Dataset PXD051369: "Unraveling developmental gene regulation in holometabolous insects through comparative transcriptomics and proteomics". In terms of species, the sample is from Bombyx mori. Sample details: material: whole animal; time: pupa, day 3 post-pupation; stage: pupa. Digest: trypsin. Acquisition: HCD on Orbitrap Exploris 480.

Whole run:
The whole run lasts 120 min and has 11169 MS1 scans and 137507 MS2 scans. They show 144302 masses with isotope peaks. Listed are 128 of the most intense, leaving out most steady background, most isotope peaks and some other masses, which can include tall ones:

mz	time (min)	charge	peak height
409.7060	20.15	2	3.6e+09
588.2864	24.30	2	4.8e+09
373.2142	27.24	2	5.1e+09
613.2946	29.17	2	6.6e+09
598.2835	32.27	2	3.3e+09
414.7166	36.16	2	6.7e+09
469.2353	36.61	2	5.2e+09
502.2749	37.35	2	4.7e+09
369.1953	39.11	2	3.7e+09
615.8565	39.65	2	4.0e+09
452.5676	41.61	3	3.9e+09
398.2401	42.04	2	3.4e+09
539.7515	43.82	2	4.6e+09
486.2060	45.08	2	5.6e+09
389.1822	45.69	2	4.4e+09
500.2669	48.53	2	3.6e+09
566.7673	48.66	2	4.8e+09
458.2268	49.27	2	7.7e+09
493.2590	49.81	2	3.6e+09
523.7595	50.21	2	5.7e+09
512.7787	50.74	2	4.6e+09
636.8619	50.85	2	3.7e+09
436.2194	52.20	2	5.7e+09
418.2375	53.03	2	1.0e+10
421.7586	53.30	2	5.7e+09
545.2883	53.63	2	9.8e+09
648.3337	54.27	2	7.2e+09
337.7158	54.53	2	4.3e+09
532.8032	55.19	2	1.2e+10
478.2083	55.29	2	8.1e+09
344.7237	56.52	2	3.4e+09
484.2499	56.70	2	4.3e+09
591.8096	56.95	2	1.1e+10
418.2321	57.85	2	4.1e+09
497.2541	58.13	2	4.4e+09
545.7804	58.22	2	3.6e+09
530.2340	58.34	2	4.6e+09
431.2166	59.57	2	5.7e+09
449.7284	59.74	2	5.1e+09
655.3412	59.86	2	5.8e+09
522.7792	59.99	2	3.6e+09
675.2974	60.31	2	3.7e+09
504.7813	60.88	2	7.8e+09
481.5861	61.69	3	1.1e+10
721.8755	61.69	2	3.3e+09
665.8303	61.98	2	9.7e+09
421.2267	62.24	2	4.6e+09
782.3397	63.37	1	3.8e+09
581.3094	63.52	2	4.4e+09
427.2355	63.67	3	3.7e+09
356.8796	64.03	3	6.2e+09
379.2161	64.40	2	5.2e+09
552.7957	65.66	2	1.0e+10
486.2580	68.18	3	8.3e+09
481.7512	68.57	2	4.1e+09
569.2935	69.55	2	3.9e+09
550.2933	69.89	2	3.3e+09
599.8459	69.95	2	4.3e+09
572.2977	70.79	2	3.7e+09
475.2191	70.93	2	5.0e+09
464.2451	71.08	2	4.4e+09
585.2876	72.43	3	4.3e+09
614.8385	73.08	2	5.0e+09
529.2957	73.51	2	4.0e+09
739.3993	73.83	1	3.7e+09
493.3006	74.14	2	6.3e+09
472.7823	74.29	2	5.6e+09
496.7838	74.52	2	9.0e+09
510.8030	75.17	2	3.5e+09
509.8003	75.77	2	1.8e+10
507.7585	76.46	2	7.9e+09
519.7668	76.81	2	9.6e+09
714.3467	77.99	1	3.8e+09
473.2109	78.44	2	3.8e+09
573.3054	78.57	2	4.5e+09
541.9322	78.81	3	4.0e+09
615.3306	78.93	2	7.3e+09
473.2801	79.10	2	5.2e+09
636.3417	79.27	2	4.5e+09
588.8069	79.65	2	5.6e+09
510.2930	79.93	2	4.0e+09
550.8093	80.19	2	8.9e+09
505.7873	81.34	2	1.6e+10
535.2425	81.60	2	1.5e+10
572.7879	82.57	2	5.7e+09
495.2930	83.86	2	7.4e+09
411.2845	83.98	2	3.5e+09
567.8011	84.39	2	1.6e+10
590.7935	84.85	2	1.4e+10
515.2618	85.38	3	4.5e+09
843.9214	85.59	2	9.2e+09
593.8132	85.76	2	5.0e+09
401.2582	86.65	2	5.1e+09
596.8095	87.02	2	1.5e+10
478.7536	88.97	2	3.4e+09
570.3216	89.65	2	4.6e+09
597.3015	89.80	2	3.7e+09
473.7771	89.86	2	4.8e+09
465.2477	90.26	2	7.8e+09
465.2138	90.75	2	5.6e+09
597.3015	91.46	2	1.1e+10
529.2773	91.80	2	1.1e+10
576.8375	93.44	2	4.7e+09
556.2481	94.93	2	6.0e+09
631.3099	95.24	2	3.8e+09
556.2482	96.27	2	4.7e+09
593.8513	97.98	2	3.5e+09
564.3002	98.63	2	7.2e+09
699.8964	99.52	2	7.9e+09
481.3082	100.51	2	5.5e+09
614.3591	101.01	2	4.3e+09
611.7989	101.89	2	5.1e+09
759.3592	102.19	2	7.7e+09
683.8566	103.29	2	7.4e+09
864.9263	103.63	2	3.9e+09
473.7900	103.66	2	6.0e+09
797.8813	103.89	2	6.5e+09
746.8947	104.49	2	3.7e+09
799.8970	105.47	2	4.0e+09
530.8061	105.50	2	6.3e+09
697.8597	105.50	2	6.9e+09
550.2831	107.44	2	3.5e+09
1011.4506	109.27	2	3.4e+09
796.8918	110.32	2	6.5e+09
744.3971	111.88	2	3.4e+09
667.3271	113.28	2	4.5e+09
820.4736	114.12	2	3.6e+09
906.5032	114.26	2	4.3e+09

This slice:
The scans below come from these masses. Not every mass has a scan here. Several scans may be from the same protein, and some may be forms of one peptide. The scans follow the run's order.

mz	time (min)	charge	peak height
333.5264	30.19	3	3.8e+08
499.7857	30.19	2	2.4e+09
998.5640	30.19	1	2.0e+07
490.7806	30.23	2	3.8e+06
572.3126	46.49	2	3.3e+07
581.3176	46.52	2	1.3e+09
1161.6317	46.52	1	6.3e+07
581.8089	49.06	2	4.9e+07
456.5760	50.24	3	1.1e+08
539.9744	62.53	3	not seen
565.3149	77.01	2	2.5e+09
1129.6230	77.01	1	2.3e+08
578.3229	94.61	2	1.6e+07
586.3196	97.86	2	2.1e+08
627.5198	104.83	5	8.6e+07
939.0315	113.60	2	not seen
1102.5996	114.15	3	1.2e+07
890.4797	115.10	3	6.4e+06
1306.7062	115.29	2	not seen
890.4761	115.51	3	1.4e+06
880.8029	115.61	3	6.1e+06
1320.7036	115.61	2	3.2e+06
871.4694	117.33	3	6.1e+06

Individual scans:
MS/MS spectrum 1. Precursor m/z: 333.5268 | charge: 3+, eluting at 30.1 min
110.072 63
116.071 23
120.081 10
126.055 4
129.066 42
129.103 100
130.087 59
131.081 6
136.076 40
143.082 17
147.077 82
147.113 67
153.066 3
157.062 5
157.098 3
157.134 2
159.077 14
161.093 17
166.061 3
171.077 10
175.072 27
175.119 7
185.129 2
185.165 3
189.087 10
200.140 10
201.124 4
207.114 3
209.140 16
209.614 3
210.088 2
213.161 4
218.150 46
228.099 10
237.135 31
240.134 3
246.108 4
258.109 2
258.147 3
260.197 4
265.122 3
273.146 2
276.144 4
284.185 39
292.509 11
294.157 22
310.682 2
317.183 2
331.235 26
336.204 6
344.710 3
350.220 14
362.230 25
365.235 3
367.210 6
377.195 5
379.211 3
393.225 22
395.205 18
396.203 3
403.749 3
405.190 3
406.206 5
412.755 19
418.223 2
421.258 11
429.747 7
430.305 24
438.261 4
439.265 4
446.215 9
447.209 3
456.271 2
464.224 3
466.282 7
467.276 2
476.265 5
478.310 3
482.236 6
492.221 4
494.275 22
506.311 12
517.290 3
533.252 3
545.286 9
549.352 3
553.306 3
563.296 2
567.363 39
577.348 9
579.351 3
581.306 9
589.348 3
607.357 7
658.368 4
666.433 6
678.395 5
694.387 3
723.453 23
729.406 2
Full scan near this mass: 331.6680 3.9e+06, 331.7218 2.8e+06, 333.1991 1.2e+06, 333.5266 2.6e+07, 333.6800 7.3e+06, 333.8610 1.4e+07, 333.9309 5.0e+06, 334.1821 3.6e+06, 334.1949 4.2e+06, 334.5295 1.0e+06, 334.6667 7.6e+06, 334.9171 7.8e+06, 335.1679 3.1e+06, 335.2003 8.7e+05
Identified fragments: [(147.113, "y1+"), (218.150, "y2+"), (331.235, "y3+"), (430.305, "y4+"), (567.363, "y5+"), (284.185, "y5++"), (666.433, "y6+"), (723.453, "y7+"), (362.230, "y7++"), (412.755, "y8++"), (456.271, "y9++"), (175.072, "b2+"), (129.103, "y1-H2O+"), (130.087, "y1-NH3+"), (200.140, "y2-H2O+"), (201.124, "y2-NH3+"), (403.749, "y8-H2O++"), (157.062, "b2-H2O+"), (258.109, "b3-H2O+"), (147.077, "a2+"), (131.081, "int. TG-CO"), (157.098, "int. GV"), (157.134, "int. IA-CO"), (159.077, "int. TG"), (161.093, "int. ST-CO"), (171.077, "int. ST-H2O"), (185.129, "int. IA"), (185.165, "int. VI-CO"), (189.087, "int. ST"), (209.140, "int. VH-CO"), (213.161, "int. VI"), (228.099, "int. STG-H2O"), (237.135, "int. VH"), (240.134, "int. TGV-H2O"), (246.108, "int. STG"), (258.147, "int. TGV"), (294.157, "int. GVH"), (336.204, "int. VHV"), (350.220, "int. HVI"), (393.225, "int. GVHV"), (395.205, "int. TGVH"), (421.258, "int. HVIA"), (110.072, "immonium H")]
Top hit: SSTGVHVIAK (very high, 99%)
Protein: Apolipophorins (A0A8R2AHC4)

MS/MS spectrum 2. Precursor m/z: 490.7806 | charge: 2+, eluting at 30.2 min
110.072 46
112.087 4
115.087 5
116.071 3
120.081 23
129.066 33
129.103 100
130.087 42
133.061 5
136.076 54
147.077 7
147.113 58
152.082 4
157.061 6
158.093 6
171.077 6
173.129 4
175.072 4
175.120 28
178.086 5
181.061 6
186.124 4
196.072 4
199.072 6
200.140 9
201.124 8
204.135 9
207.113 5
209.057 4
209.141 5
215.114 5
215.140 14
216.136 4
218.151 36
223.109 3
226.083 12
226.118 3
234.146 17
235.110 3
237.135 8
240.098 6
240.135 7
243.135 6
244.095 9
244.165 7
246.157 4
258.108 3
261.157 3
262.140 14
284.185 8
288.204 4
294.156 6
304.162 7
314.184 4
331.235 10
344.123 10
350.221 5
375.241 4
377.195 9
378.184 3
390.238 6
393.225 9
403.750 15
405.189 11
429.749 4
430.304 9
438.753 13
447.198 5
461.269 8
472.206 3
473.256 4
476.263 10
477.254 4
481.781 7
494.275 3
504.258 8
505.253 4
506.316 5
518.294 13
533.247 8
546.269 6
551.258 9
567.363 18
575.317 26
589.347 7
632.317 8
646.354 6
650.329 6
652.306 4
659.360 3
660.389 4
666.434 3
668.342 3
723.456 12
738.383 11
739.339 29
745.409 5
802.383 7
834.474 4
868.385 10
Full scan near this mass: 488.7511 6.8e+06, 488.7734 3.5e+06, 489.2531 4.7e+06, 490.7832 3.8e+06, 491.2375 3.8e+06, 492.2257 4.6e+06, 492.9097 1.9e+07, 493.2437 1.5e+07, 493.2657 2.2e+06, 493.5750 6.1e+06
Compared with scan 1, this peptide measures about 18.01 Da lighter. Shared peaks include that scan's y1+, y2+, y3+, y4+, y5+, y5++, y6+ and y7+. Shifted by that mass, divided by the ion's charge: scan 1's y8++ to 403.750.
Identified fragments: [(147.113, "y1+"), (218.151, "y2+"), (331.235, "y3+"), (430.304, "y4+"), (567.363, "y5+"), (284.185, "y5++"), (666.434, "y6+"), (723.456, "y7+"), (403.750, "y8++"), (175.072, "b2+"), (258.108, "b3+"), (551.258, "b6+"), (650.329, "b7+"), (129.103, "y1-H2O+"), (130.087, "y1-NH3+"), (200.140, "y2-H2O+"), (201.124, "y2-NH3+"), (438.753, "y9-NH3++"), (157.061, "b2-H2O+"), (240.098, "b3-H2O+"), (533.247, "b6-H2O+"), (632.317, "b7-H2O+"), (745.409, "b8-H2O+"), (147.077, "a2+"), (481.781, "precursor-H2O++"), (240.135, "int. T[Dehydrated]GV"), (294.156, "int. GVH"), (350.221, "int. HVI"), (377.195, "int. T[Dehydrated]GVH"), (393.225, "int. GVHV"), (110.072, "immonium H")]
Top hit: SST[Dehydrated]GVHVIAK (high, 90%)
Protein: Apolipophorins (A0A8R2AHC4)

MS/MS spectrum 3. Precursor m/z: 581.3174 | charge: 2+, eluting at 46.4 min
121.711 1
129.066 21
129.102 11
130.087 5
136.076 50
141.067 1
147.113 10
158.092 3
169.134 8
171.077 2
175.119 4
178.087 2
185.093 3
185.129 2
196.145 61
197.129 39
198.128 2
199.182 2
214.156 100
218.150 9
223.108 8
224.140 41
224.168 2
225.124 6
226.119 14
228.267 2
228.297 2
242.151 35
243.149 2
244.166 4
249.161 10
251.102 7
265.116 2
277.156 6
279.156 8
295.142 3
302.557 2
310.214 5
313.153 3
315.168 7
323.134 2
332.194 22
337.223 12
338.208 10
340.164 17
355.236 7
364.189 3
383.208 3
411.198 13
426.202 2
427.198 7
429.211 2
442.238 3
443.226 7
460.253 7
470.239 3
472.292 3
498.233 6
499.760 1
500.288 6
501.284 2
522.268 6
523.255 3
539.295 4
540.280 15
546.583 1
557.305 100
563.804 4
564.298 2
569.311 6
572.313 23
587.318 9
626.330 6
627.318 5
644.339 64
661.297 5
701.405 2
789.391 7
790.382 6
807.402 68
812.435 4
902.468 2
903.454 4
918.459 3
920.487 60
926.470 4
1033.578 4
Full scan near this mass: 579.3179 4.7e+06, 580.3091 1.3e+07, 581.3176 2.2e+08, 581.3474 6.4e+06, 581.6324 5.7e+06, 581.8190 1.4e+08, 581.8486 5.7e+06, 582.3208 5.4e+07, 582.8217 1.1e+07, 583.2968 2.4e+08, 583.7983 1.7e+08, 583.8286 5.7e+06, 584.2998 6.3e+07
Identified fragments: [(147.113, "y1+"), (218.150, "y2+"), (332.194, "y3+"), (460.253, "y4+"), (557.305, "y5+"), (279.156, "y5++"), (644.339, "y6+"), (807.402, "y7+"), (920.487, "y8+"), (1033.578, "y9+"), (242.151, "b2+"), (355.236, "b3+"), (129.102, "y1-H2O+"), (130.087, "y1-NH3+"), (315.168, "y3-NH3+"), (443.226, "y4-NH3+"), (540.280, "y5-NH3+"), (626.330, "y6-H2O+"), (627.318, "y6-NH3+"), (789.391, "y7-H2O+"), (790.382, "y7-NH3+"), (902.468, "y8-H2O+"), (903.454, "y8-NH3+"), (224.140, "b2-H2O+"), (225.124, "b2-NH3+"), (337.223, "b3-H2O+"), (338.208, "b3-NH3+"), (500.288, "b4-H2O+"), (587.318, "b5-H2O+"), (812.435, "b7-H2O+"), (926.470, "b8-H2O+"), (214.156, "a2+"), (572.313, "precursor-H2O++"), (185.093, "int. SP"), (223.108, "int. YS-CO"), (226.119, "int. PQ"), (249.161, "int. IY-CO"), (251.102, "int. YS"), (277.156, "int. IY"), (295.142, "int. SPQ-H2O"), (313.153, "int. SPQ"), (340.164, "int. PQN"), (364.189, "int. IYS"), (411.198, "int. PQNA"), (427.198, "int. SPQN"), (136.076, "immonium Y")]
Top hit: QIIYSPQNAK (very high, 99%)
Protein: Apolipophorins (A0A8R2AHC4)

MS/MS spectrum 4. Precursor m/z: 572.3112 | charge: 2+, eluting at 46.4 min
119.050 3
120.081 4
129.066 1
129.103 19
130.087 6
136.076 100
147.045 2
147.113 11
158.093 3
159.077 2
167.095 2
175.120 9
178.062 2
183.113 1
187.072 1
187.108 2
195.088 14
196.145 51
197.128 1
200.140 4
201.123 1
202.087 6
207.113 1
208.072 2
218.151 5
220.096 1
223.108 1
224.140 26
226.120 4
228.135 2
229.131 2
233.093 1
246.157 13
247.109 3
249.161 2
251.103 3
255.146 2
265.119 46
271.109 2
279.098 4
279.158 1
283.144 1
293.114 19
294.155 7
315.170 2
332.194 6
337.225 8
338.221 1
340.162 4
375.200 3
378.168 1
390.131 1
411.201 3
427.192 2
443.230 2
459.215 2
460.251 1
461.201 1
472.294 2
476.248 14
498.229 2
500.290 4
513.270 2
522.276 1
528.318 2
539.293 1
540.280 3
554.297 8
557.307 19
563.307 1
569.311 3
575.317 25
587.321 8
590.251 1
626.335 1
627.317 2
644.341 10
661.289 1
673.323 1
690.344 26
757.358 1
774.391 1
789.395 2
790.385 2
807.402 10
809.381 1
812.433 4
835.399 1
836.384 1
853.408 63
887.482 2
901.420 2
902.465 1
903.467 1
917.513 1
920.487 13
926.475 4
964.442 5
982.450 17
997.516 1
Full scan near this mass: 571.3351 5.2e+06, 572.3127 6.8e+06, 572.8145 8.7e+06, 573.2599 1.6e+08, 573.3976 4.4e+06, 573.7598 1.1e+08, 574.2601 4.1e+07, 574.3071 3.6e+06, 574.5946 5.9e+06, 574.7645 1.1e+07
Identified fragments: none
Top hit: no reliable match

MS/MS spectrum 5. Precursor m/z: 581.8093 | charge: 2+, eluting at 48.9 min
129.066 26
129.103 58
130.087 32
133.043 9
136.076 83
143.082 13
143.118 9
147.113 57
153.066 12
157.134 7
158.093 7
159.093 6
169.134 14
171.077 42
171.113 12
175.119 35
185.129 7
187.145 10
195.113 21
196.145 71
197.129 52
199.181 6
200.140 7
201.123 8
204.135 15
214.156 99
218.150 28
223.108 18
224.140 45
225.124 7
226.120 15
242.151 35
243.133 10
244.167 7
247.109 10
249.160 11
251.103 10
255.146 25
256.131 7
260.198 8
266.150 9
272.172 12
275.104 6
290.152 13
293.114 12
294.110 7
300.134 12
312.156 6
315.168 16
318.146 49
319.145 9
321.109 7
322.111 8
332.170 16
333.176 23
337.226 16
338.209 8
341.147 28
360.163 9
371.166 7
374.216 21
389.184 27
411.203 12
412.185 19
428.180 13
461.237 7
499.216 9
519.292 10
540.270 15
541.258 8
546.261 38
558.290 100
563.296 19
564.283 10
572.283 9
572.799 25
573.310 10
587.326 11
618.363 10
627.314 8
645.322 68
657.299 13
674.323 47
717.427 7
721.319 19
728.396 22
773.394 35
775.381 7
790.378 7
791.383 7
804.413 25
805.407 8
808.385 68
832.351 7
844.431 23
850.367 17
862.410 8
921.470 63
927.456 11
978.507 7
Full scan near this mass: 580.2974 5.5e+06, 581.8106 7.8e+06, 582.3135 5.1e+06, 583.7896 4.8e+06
Against scan 3, this peptide measures about 0.98 Da heavier. Recurring here: scan 3's b2+, y1+ and y2+. Shifted by that mass: that scan's y3+ to 333.176, y4+ to 461.237, y5+ to 558.290, y6+ to 645.322, y7+ to 808.385.
Identified fragments: [(147.113, "y1+"), (218.150, "y2+"), (333.176, "y3+"), (461.237, "y4+"), (558.290, "y5+"), (645.322, "y6+"), (808.385, "y7+"), (921.470, "y8+"), (242.151, "b2+"), (129.103, "y1-H2O+"), (130.087, "y1-NH3+"), (200.140, "y2-H2O+"), (201.123, "y2-NH3+"), (315.168, "y3-H2O+"), (541.258, "y5-NH3+"), (627.314, "y6-H2O+"), (790.378, "y7-H2O+"), (224.140, "b2-H2O+"), (225.124, "b2-NH3+"), (337.226, "b3-H2O+"), (338.209, "b3-NH3+"), (587.326, "b5-H2O+"), (927.456, "b8-H2O+"), (214.156, "a2+"), (572.799, "precursor-H2O++"), (341.147, "int. PQN[Deamidated]"), (412.185, "int. PQN[Deamidated]A"), (428.180, "int. SPQN[Deamidated]"), (136.076, "immonium Y")]
Top hit: QIIYSPQN[Deamidated]AK (very high, 98%)
Protein: Apolipophorins (A0A8R2AHC4)

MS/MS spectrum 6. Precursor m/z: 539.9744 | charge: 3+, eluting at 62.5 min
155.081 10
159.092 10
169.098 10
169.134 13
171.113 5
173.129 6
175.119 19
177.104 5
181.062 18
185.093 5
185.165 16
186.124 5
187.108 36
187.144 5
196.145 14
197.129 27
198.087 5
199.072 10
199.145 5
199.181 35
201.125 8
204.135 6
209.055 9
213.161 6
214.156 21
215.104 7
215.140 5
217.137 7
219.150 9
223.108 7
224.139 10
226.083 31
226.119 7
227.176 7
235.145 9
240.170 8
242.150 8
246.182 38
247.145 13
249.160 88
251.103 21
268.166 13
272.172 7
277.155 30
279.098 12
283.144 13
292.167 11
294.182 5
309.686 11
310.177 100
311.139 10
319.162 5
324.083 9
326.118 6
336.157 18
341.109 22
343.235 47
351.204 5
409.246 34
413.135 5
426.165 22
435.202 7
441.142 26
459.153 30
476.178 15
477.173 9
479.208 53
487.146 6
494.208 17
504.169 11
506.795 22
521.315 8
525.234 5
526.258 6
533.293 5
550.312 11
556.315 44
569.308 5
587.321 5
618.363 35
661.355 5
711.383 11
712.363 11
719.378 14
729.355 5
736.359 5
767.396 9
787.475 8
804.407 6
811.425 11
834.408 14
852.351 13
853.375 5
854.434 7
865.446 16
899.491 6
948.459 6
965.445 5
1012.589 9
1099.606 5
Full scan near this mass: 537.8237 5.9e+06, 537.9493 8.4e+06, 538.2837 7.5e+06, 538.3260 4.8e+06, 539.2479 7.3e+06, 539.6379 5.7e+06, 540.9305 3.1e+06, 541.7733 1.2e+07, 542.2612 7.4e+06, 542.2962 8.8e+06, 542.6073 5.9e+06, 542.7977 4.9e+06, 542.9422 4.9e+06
Identified fragments: [(246.182, "y2+"), (787.475, "y7+"), (1012.589, "y9+"), (506.795, "y9++"), (1099.606, "y10+"), (550.312, "y10++"), (242.150, "b2+"), (224.139, "b2-H2O+"), (587.321, "b5-H2O+"), (214.156, "a2+")]
Top hit: QIIYSPQNAKIDVK at M+1 (low, 40%)
Protein: Apolipophorins (A0A8R2AHC4), if the peptide is right

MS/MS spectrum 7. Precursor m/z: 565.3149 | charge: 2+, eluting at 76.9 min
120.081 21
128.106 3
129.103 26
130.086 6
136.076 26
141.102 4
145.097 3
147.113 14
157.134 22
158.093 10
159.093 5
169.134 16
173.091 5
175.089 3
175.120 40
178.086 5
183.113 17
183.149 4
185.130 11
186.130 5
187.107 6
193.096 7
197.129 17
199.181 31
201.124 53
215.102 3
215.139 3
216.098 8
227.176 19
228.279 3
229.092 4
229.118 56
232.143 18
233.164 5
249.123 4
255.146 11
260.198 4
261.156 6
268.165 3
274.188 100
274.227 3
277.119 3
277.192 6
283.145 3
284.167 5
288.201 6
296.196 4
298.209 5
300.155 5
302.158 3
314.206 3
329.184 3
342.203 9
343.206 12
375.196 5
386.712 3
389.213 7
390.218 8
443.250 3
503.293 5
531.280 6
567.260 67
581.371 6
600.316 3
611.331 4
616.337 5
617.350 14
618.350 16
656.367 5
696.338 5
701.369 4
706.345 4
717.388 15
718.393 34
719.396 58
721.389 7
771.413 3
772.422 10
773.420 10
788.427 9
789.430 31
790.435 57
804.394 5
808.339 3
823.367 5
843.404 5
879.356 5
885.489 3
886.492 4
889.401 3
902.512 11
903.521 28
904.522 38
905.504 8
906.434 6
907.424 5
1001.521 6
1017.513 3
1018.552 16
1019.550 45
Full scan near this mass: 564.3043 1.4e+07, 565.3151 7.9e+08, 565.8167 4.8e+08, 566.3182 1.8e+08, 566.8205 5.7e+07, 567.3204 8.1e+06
Identified fragments: [(175.120, "y1+"), (274.188, "y2+"), (389.213, "y3+"), (616.337, "y5+"), (717.388, "y6+"), (788.427, "y7+"), (229.118, "b2+"), (342.203, "b3+"), (158.093, "y1-NH3+"), (201.124, "a2+"), (314.206, "a3+"), (300.155, "int. DLA"), (329.184, "int. TNI")]
Top hit: LDLATNIDVR (very high, 99%)
Protein: Apolipophorins (A0A8R2AHC4)

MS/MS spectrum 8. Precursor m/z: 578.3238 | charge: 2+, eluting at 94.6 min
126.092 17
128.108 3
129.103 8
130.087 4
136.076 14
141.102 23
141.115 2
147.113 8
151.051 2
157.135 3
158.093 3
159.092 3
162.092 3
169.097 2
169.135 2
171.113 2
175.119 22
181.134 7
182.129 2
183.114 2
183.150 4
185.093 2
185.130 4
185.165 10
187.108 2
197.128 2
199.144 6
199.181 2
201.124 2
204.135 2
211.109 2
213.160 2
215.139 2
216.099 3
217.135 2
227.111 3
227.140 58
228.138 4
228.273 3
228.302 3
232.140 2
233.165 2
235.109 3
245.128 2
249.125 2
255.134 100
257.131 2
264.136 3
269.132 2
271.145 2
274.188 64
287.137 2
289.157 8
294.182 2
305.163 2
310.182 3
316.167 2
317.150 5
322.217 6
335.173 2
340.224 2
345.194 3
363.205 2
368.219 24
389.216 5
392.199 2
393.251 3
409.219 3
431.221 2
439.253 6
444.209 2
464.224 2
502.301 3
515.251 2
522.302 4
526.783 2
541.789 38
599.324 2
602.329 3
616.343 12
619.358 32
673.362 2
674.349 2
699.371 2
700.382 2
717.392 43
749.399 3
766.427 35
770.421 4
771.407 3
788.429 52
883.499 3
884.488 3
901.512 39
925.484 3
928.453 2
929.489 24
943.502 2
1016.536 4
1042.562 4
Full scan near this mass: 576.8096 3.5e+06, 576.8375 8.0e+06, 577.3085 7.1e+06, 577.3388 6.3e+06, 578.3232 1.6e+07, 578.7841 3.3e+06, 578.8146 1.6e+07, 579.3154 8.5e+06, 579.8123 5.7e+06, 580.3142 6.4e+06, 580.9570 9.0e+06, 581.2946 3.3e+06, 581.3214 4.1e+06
Relative to scan 7, the neutral mass is about 26.02 Da heavier. Shared peaks include scan 7's y1+, y2+, y3+, y5+, y6+ and y7+. Moved by the same mass: that scan's b2+ to 255.134, b3+ to 368.219.
Identified fragments: [(175.119, "y1+"), (274.188, "y2+"), (389.216, "y3+"), (502.301, "y4+"), (616.343, "y5+"), (717.392, "y6+"), (788.429, "y7+"), (901.512, "y8+"), (1016.536, "y9+"), (255.134, "b2+"), (368.219, "b3+"), (439.253, "b4+"), (158.093, "y1-NH3+"), (770.421, "y7-H2O+"), (771.407, "y7-NH3+"), (883.499, "y8-H2O+"), (884.488, "y8-NH3+"), (227.140, "a2+"), (340.224, "a3+"), (157.135, "int. LA-CO"), (185.130, "int. LA"), (216.099, "int. TN"), (287.137, "int. ATN"), (444.209, "int. TNID")]
Top hit: [Delta:H(2)C(2)]-LDLATNIDVR (high, 85%)
Protein: Apolipophorins (A0A8R2AHC4)

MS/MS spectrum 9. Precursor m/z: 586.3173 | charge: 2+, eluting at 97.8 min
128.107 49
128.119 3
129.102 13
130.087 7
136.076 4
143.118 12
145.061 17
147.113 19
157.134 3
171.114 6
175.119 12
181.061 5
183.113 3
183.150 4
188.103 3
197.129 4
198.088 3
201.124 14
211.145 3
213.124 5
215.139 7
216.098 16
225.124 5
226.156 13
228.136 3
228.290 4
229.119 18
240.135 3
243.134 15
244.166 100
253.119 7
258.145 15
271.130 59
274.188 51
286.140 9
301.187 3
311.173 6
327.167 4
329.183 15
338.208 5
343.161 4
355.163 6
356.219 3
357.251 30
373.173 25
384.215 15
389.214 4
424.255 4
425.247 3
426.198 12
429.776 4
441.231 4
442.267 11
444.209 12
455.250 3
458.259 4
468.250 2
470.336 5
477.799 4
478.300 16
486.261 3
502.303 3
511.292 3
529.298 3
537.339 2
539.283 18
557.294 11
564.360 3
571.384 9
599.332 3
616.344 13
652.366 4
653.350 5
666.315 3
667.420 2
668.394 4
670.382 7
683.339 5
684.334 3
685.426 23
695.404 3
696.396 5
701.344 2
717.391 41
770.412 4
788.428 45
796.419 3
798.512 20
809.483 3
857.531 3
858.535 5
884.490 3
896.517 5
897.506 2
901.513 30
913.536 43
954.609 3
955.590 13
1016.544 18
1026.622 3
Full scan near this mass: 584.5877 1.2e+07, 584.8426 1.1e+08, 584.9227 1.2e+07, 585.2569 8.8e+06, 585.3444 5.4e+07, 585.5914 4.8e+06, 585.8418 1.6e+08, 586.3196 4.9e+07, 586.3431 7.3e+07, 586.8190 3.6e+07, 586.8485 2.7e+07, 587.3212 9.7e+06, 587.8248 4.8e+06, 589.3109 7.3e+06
Against scan 7, the neutral mass is about 42.00 Da heavier. Recurring here: that scan's y1+, y2+, y3+, y5+, y6+ and y7+. Moved by the same mass: scan 7's b2+ to 271.130, b3+ to 384.215.
Identified fragments: [(175.119, "y1+"), (274.188, "y2+"), (389.214, "y3+"), (502.303, "y4+"), (616.344, "y5+"), (717.391, "y6+"), (788.428, "y7+"), (901.513, "y8+"), (1016.544, "y9+"), (271.130, "b2+"), (384.215, "b3+"), (455.250, "b4+"), (770.412, "y7-H2O+"), (884.490, "y8-NH3+"), (253.119, "b2-H2O+"), (128.107, "a1+"), (243.134, "a2+"), (356.219, "a3+"), (311.173, "int. TNI-H2O"), (329.183, "int. TNI"), (343.161, "int. NID"), (444.209, "int. TNID")]
Top hit: [Acetyl]-LDLATNIDVR (high, 85%)
Protein: Apolipophorins (A0A8R2AHC4)

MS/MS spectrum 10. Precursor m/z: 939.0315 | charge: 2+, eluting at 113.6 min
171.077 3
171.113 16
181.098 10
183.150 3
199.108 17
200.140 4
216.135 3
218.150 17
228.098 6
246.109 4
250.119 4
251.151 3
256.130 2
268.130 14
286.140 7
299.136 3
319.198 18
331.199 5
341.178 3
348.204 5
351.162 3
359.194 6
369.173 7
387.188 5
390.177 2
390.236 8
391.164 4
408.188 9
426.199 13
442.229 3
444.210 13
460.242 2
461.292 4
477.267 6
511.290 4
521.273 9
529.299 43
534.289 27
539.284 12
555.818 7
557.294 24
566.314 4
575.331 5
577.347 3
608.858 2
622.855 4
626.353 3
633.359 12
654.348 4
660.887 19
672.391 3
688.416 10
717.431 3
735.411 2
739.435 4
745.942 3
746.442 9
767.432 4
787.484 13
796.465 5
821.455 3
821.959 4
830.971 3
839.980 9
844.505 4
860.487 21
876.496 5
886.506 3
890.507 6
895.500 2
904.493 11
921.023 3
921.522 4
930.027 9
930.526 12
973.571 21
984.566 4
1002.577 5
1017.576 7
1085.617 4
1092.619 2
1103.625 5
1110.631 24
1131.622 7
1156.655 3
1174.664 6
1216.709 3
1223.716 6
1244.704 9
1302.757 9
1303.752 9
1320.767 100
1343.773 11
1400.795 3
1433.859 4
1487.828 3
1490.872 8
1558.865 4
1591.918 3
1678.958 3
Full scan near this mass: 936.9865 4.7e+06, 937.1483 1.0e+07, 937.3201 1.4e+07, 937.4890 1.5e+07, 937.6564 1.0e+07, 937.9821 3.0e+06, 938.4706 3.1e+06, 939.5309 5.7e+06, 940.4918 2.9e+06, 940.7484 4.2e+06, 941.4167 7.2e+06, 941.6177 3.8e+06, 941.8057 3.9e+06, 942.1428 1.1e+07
Identified fragments: [(218.150, "y2+"), (319.198, "y3+"), (390.236, "y4+"), (477.267, "y5+"), (534.289, "y6+"), (633.359, "y7+"), (746.442, "y8+"), (860.487, "y9+"), (973.571, "y10+"), (1110.631, "y11+"), (555.818, "y11++"), (1223.716, "y12+"), (1320.767, "y13+"), (660.887, "y13++"), (1433.859, "y14+"), (717.431, "y14++"), (1490.872, "y15+"), (745.942, "y15++"), (1591.918, "y16+"), (796.465, "y16++"), (1678.958, "y17+"), (839.980, "y17++"), (890.507, "y18++"), (199.108, "b2+"), (286.140, "b3+"), (387.188, "b4+"), (444.210, "b5+"), (557.294, "b6+"), (654.348, "b7+"), (767.432, "b8+"), (904.493, "b9+"), (1017.576, "b10+"), (1131.622, "b11+"), (566.314, "b11++"), (1244.704, "b12+"), (622.855, "b12++"), (1343.773, "b13+"), (672.391, "b13++"), (1400.795, "b14+"), (1487.828, "b15+"), (1558.865, "b16+"), (200.140, "y2-H2O+"), (460.242, "y5-NH3+"), (1092.619, "y11-H2O+"), (1302.757, "y13-H2O+"), (1303.752, "y13-NH3+"), (830.971, "y17-H2O++"), (181.098, "b2-H2O+"), (268.130, "b3-H2O+"), (426.199, "b5-H2O+"), (539.284, "b6-H2O+"), (735.411, "b15-H2O++"), (821.455, "b17-H2O++"), (171.113, "a2+"), (359.194, "a4+"), (529.299, "a6+"), (626.353, "a7+"), (739.435, "a8+"), (876.496, "a9+"), (1103.625, "a11+"), (1216.709, "a12+"), (930.027, "precursor-H2O++"), (930.526, "precursor-NH3++"), (228.098, "int. STG-H2O"), (246.109, "int. STG"), (251.151, "int. LH"), (348.204, "int. PLH"), (461.292, "int. LPLH"), (575.331, "int. PLHLN"), (688.416, "int. PLHLNL"), (821.959, "b17-H2O++ isotope")]
Top hit: PTSTGLPLHLNLVGSATAK (very high, 99%)
Protein: Apolipophorins (A0A8R2AHC4)

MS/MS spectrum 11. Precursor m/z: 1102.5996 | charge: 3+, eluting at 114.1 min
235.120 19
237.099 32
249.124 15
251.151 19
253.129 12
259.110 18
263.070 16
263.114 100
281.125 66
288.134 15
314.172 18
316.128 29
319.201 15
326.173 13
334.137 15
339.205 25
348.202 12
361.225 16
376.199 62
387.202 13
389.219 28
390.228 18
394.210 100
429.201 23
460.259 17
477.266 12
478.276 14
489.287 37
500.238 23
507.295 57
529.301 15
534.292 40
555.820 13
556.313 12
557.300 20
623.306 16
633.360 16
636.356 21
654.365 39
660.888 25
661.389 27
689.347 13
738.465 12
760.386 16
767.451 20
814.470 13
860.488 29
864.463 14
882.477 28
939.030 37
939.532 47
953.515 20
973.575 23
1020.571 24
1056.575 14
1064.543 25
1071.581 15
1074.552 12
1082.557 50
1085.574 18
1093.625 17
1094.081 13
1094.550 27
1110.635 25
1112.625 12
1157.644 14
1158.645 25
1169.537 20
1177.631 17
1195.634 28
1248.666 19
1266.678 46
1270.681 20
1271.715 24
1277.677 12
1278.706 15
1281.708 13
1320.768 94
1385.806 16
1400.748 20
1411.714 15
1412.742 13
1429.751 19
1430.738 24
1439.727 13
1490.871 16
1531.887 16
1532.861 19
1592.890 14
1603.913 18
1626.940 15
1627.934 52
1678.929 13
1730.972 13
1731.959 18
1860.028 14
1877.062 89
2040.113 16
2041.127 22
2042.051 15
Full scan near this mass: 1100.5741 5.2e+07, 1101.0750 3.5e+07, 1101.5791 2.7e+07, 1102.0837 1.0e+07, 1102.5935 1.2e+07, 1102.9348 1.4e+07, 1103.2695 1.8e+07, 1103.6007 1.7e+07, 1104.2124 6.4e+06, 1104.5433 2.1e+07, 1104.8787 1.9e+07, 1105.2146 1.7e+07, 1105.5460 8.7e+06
Against scan 10, the neutral mass is about 1428.73 Da heavier. Shared peaks include scan 10's y7+, y9+, y10+, y11+, y11++, y13+, y13++ and y15+.
Identified fragments: [(319.201, "y3+"), (477.266, "y5+"), (534.292, "y6+"), (633.360, "y7+"), (860.488, "y9+"), (973.575, "y10+"), (1110.635, "y11+"), (555.820, "y11++"), (1320.768, "y13+"), (660.888, "y13++"), (1490.871, "y15+"), (1877.062, "y19+"), (939.030, "y19++"), (2040.113, "y20+"), (1020.571, "y20++"), (1112.625, "y22++"), (281.125, "b2+"), (394.210, "b3+"), (507.295, "b4+"), (654.365, "b5+"), (767.451, "b6+"), (882.477, "b7+"), (953.515, "b8+"), (1082.557, "b9+"), (1195.634, "b10+"), (1266.678, "b11+"), (1429.751, "b12+"), (1860.028, "y19-NH3+"), (263.114, "b2-H2O+"), (376.199, "b3-H2O+"), (489.287, "b4-H2O+"), (636.356, "b5-H2O+"), (864.463, "b7-H2O+"), (1064.543, "b9-H2O+"), (1177.631, "b10-H2O+"), (1248.666, "b11-H2O+"), (1411.714, "b12-H2O+"), (253.129, "a2+"), (251.151, "int. HL"), (314.172, "int. AEL"), (348.202, "int. PLH"), (429.201, "int. LDAE"), (478.276, "int. LHLN"), (557.300, "int. PTSTGL"), (661.389, "y13++ isotope"), (939.532, "y19++ isotope"), (2041.127, "y20+ isotope")]
Top hit: [Acetyl]-THLLFLDAELAYPTSTGLPLHLNLVGSATAK (high, 90%)
Protein: Apolipophorins (A0A8R2AHC4)

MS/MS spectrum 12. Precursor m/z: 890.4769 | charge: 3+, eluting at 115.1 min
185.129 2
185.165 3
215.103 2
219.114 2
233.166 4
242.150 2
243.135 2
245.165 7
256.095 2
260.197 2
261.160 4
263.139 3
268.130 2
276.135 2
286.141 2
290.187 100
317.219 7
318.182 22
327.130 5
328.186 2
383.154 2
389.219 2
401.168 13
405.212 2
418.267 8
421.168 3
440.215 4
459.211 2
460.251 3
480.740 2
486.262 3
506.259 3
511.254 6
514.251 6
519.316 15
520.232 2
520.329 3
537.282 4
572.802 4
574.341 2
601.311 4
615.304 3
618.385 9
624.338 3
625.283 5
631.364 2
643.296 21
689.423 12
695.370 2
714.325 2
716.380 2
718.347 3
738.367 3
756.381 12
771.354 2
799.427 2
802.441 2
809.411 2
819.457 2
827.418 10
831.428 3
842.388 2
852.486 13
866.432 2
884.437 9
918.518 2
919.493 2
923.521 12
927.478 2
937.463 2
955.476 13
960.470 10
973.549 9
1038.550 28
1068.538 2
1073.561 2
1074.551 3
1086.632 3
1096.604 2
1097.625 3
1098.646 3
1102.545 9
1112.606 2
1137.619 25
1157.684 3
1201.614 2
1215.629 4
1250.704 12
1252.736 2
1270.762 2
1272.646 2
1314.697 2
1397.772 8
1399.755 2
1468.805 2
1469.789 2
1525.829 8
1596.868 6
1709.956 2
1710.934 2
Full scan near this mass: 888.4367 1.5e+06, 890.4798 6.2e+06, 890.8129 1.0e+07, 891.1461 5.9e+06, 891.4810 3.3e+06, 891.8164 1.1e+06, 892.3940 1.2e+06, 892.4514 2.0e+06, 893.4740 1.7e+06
Identified fragments: [(260.197, "y2+"), (317.219, "y3+"), (418.267, "y4+"), (519.316, "y5+"), (618.385, "y6+"), (689.423, "y7+"), (852.486, "y8+"), (923.521, "y9+"), (1038.550, "y10+"), (1137.619, "y11+"), (1250.704, "y12+"), (1397.772, "y13+"), (1468.805, "y14+"), (1525.829, "y15+"), (1596.868, "y16+"), (1709.956, "y17+"), (318.182, "b2+"), (718.347, "b6+"), (831.428, "b7+"), (960.470, "b8+"), (1073.561, "b9+"), (1201.614, "b11+"), (1272.646, "b12+"), (290.187, "a2+"), (185.129, "int. IA"), (215.103, "int. VD"), (219.114, "int. AF"), (233.166, "int. FL-CO"), (242.150, "int. IAG"), (243.135, "int. LE"), (261.160, "int. FL"), (268.130, "int. PST-H2O"), (276.135, "int. GAF"), (286.141, "int. PST"), (328.186, "int. LVD"), (389.219, "int. GAFL"), (401.168, "int. PSTD"), (405.212, "int. AYAV"), (459.211, "int. TDLE"), (514.251, "int. PSTDL"), (643.296, "int. PSTDLE")]
Top hit: [Carbamidomethyl]-FIPSTDLEIAGAFLVDAYAVTTGLK (moderate, 65%)
Protein: Apolipophorins (A0A8R2AHC4), if the peptide is right

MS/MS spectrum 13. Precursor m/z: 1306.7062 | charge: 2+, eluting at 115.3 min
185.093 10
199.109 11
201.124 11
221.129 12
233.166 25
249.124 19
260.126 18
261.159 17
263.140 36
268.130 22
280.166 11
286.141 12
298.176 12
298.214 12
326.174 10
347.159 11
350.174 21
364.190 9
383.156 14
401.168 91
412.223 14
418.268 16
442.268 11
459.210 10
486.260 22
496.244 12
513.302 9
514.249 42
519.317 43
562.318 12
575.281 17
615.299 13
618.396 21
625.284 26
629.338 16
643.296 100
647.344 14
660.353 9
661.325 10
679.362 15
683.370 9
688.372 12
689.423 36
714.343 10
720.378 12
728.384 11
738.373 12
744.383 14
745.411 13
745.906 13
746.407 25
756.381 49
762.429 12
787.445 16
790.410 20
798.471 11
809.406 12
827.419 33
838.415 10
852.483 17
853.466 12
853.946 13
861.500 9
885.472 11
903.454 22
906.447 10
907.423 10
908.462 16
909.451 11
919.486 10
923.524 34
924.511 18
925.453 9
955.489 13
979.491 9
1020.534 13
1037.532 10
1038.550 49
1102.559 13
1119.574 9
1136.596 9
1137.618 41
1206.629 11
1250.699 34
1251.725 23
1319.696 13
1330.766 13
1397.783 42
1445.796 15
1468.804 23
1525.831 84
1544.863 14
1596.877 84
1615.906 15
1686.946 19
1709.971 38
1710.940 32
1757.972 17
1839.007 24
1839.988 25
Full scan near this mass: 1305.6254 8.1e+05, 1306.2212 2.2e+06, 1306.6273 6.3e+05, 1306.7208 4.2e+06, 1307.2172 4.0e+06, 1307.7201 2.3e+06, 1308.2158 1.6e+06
Identified fragments: [(418.268, "y4+"), (519.317, "y5+"), (689.423, "y7+"), (852.483, "y8+"), (923.524, "y9+"), (1038.550, "y10+"), (1137.618, "y11+"), (1250.699, "y12+"), (1397.783, "y13+"), (1468.804, "y14+"), (1525.831, "y15+"), (1596.877, "y16+"), (1709.971, "y17+"), (1839.007, "y18+"), (261.159, "b2+"), (661.325, "b6+"), (903.454, "b8+"), (1020.534, "y10-H2O+"), (790.410, "y16-NH3++"), (1119.574, "y22-NH3++"), (643.296, "b6-H2O+"), (756.381, "b7-H2O+"), (233.166, "a2+"), (185.093, "int. PS"), (201.124, "int. VT"), (260.126, "int. TTG"), (268.130, "int. PST-H2O"), (280.166, "int. IPS-H2O"), (286.141, "int. PST"), (298.176, "int. IPS"), (401.168, "int. PSTD"), (459.210, "int. TDLE"), (514.249, "int. PSTDL")]
Top hit: FIPSTDLEIAGAFLVDAYAVTTGLK (high, 90%)
Protein: Apolipophorins (A0A8R2AHC4)

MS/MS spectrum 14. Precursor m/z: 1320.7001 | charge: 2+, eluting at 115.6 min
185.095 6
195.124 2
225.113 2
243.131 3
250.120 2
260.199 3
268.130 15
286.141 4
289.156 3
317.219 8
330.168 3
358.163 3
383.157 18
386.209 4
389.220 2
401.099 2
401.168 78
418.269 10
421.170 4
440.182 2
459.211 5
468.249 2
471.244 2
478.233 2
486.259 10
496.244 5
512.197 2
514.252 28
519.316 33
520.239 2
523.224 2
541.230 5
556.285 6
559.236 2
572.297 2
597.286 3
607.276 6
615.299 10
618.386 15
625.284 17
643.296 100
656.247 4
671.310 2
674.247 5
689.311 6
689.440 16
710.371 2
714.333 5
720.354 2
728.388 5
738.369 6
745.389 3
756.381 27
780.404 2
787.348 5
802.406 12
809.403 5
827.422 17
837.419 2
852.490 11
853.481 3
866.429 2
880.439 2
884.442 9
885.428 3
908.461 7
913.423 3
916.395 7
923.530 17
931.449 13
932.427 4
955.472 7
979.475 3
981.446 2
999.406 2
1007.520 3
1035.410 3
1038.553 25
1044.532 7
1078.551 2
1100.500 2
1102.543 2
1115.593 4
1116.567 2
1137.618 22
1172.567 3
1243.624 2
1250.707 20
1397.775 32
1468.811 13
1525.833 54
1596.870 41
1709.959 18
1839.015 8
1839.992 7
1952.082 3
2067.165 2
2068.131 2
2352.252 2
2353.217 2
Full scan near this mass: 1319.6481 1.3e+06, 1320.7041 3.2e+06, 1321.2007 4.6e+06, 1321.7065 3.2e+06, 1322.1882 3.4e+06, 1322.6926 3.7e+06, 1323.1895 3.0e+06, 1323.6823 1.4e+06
Against scan 13, the neutral mass is about 27.99 Da heavier. Shared peaks include scan 13's y11+, y12+, y13+, y14+, y15+, y16+, y17+ and y18+. Shifted by that mass: scan 13's b6+ to 689.311, b8+ to 931.449.
Identified fragments: [(260.199, "y2+"), (317.219, "y3+"), (418.269, "y4+"), (519.316, "y5+"), (618.386, "y6+"), (852.490, "y8+"), (923.530, "y9+"), (1038.553, "y10+"), (1137.618, "y11+"), (1250.707, "y12+"), (1397.775, "y13+"), (1468.811, "y14+"), (1525.833, "y15+"), (1596.870, "y16+"), (1709.959, "y17+"), (1839.015, "y18+"), (1952.082, "y19+"), (2352.252, "y23+"), (289.156, "b2+"), (386.209, "b3+"), (689.311, "b6+"), (802.406, "b7+"), (931.449, "b8+"), (1044.532, "b9+"), (1243.624, "b12+"), (556.285, "b5-H2O+"), (671.310, "b6-H2O+"), (185.095, "int. PS"), (268.130, "int. PST-H2O"), (286.141, "int. PST"), (330.168, "int. TDL"), (358.163, "int. DLE"), (389.220, "int. GAFL"), (401.168, "int. PSTD"), (459.211, "int. TDLE"), (514.252, "int. PSTDL"), (643.296, "int. PSTDLE")]
Top hit: [Formyl]-FIPSTDLEIAGAFLVDAYAVTTGLK (high, 90%)
Protein: Apolipophorins (A0A8R2AHC4)

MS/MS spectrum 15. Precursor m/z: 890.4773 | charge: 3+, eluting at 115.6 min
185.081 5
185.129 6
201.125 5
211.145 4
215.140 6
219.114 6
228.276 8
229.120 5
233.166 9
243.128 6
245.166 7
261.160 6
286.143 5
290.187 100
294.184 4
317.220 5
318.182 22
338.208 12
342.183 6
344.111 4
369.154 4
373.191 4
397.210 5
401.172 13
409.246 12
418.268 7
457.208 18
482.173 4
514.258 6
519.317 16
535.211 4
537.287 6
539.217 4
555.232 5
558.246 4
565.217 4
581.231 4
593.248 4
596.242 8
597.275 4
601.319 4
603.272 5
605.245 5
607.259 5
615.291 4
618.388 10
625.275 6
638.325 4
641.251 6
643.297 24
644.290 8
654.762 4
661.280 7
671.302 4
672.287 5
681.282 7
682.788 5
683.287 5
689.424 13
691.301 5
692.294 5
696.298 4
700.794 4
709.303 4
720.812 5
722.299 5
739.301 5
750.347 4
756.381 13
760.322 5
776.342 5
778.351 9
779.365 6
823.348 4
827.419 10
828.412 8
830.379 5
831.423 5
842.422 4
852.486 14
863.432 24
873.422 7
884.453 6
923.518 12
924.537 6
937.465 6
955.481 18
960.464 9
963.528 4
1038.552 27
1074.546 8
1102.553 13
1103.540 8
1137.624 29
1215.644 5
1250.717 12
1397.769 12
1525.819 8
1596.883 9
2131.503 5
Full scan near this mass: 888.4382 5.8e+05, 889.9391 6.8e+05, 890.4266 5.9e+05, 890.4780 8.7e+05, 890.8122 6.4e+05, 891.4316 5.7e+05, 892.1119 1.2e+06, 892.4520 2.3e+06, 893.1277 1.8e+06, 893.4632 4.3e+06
Relative to scan 13, this peptide measures about 57.01 Da heavier. The peaks in common include scan 13's y8+, y9+, y10+, y11+, y12+, y13+, y15+ and y16+. Moved by the same mass: that scan's b8+ to 960.464.
Identified fragments: [(317.220, "y3+"), (418.268, "y4+"), (519.317, "y5+"), (618.388, "y6+"), (689.424, "y7+"), (852.486, "y8+"), (923.518, "y9+"), (1038.552, "y10+"), (1137.624, "y11+"), (1250.717, "y12+"), (1397.769, "y13+"), (1525.819, "y15+"), (1596.883, "y16+"), (318.182, "b2+"), (831.423, "b7+"), (960.464, "b8+"), (201.125, "y4-NH3++"), (290.187, "a2+"), (286.143, "int. PST"), (643.297, "int. PSTDLE")]
Top hit: [Carbamidomethyl]-FIPSTDLEIAGAFLVDAYAVTTGLK (moderate, 70%)
Protein: Apolipophorins (A0A8R2AHC4), if the peptide is right

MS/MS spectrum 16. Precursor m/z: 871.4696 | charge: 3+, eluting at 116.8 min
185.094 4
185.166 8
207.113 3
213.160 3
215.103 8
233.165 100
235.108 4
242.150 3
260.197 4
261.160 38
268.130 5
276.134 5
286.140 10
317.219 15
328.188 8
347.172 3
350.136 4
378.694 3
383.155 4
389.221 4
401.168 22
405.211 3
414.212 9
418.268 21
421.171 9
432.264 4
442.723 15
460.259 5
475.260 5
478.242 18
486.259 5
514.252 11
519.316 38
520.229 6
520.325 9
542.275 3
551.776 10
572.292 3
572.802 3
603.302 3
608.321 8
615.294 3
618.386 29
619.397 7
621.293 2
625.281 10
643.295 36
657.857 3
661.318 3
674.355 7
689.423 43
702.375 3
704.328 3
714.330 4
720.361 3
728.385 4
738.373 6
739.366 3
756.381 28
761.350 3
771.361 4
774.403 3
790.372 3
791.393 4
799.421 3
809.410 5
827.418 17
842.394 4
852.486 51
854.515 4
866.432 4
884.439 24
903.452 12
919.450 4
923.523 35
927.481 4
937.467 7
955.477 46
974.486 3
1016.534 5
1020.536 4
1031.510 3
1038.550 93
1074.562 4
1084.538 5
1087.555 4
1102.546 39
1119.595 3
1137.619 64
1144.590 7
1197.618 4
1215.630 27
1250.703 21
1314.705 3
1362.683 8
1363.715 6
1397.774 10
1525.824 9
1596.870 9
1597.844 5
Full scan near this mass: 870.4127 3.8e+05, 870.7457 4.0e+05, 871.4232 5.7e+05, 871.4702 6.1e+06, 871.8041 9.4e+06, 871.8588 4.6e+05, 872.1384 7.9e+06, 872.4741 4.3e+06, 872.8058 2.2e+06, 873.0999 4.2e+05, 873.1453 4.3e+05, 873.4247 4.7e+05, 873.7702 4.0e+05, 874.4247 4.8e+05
Same neutral mass as scan 13, in a different charge state, but 2 min later. Recurring here: that scan's y8+, y9+, y10+, y11+, y12+, y13+, y15+ and y16+.
Identified fragments: [(260.197, "y2+"), (317.219, "y3+"), (418.268, "y4+"), (519.316, "y5+"), (618.386, "y6+"), (689.423, "y7+"), (852.486, "y8+"), (923.523, "y9+"), (1038.550, "y10+"), (1137.619, "y11+"), (1250.703, "y12+"), (1397.774, "y13+"), (1525.824, "y15+"), (1596.870, "y16+"), (261.160, "b2+"), (661.318, "b6+"), (774.403, "b7+"), (903.452, "b8+"), (1016.534, "b9+"), (1144.590, "b11+"), (1215.630, "b12+"), (1020.536, "y10-H2O+"), (1197.618, "b12-H2O+"), (233.165, "a2+"), (185.094, "int. PS"), (185.166, "int. LV-CO"), (207.113, "int. AY-CO"), (213.160, "int. LV"), (215.103, "int. VD"), (235.108, "int. AY"), (242.150, "int. IAG"), (268.130, "int. PST-H2O"), (276.134, "int. GAF"), (286.140, "int. PST"), (328.188, "int. LVD"), (347.172, "int. AGAF"), (350.136, "int. DAY"), (389.221, "int. GAFL"), (401.168, "int. PSTD"), (405.211, "int. AYAV"), (421.171, "int. DAYA"), (475.260, "int. FLVD"), (514.252, "int. PSTDL"), (643.295, "int. PSTDLE")]
Top hit: FIPSTDLEIAGAFLVDAYAVTTGLK (very high, 99%)
Protein: Apolipophorins (A0A8R2AHC4)

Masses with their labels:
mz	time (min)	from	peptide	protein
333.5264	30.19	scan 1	SSTGVHVIAK	Apolipophorins (A0A8R2AHC4)
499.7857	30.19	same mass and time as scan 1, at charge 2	SSTGVHVIAK	Apolipophorins (A0A8R2AHC4)
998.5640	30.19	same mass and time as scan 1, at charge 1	SSTGVHVIAK	Apolipophorins (A0A8R2AHC4)
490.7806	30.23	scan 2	SST[Dehydrated]GVHVIAK	Apolipophorins (A0A8R2AHC4)
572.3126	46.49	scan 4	unlabelled	-
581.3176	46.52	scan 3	QIIYSPQNAK	Apolipophorins (A0A8R2AHC4)
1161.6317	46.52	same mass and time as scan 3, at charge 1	QIIYSPQNAK	Apolipophorins (A0A8R2AHC4)
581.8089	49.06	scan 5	QIIYSPQN[Deamidated]AK	Apolipophorins (A0A8R2AHC4)
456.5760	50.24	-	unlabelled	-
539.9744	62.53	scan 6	QIIYSPQNAKIDVK at M+1 (only a guess)	Apolipophorins (A0A8R2AHC4), if the peptide is right
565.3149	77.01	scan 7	LDLATNIDVR	Apolipophorins (A0A8R2AHC4)
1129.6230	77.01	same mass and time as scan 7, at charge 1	LDLATNIDVR	Apolipophorins (A0A8R2AHC4)
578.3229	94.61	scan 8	[Delta:H(2)C(2)]-LDLATNIDVR	Apolipophorins (A0A8R2AHC4)
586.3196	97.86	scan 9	[Acetyl]-LDLATNIDVR	Apolipophorins (A0A8R2AHC4)
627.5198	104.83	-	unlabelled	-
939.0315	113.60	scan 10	PTSTGLPLHLNLVGSATAK	Apolipophorins (A0A8R2AHC4)
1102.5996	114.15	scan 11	[Acetyl]-THLLFLDAELAYPTSTGLPLHLNLVGSATAK	Apolipophorins (A0A8R2AHC4)
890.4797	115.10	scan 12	[Carbamidomethyl]-FIPSTDLEIAGAFLVDAYAVTTGLK (uncertain)	Apolipophorins (A0A8R2AHC4), if the peptide is right
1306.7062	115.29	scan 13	FIPSTDLEIAGAFLVDAYAVTTGLK	Apolipophorins (A0A8R2AHC4)
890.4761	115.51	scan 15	[Carbamidomethyl]-FIPSTDLEIAGAFLVDAYAVTTGLK (uncertain)	Apolipophorins (A0A8R2AHC4), if the peptide is right
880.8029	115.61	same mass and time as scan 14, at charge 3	[Formyl]-FIPSTDLEIAGAFLVDAYAVTTGLK	Apolipophorins (A0A8R2AHC4)
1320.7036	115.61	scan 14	[Formyl]-FIPSTDLEIAGAFLVDAYAVTTGLK	Apolipophorins (A0A8R2AHC4)
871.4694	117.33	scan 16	FIPSTDLEIAGAFLVDAYAVTTGLK	Apolipophorins (A0A8R2AHC4)

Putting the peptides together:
- Scans 1, 2, 3, 5, 7, 8, 9, 10, 11, 13, 14 and 16: 6 peptides of Apolipophorins (A0A8R2AHC4). These scans cover residues 787-837, 842-866 and 873-882 of its 3317 residues. Scans 6, 12 and 15 may belong here too.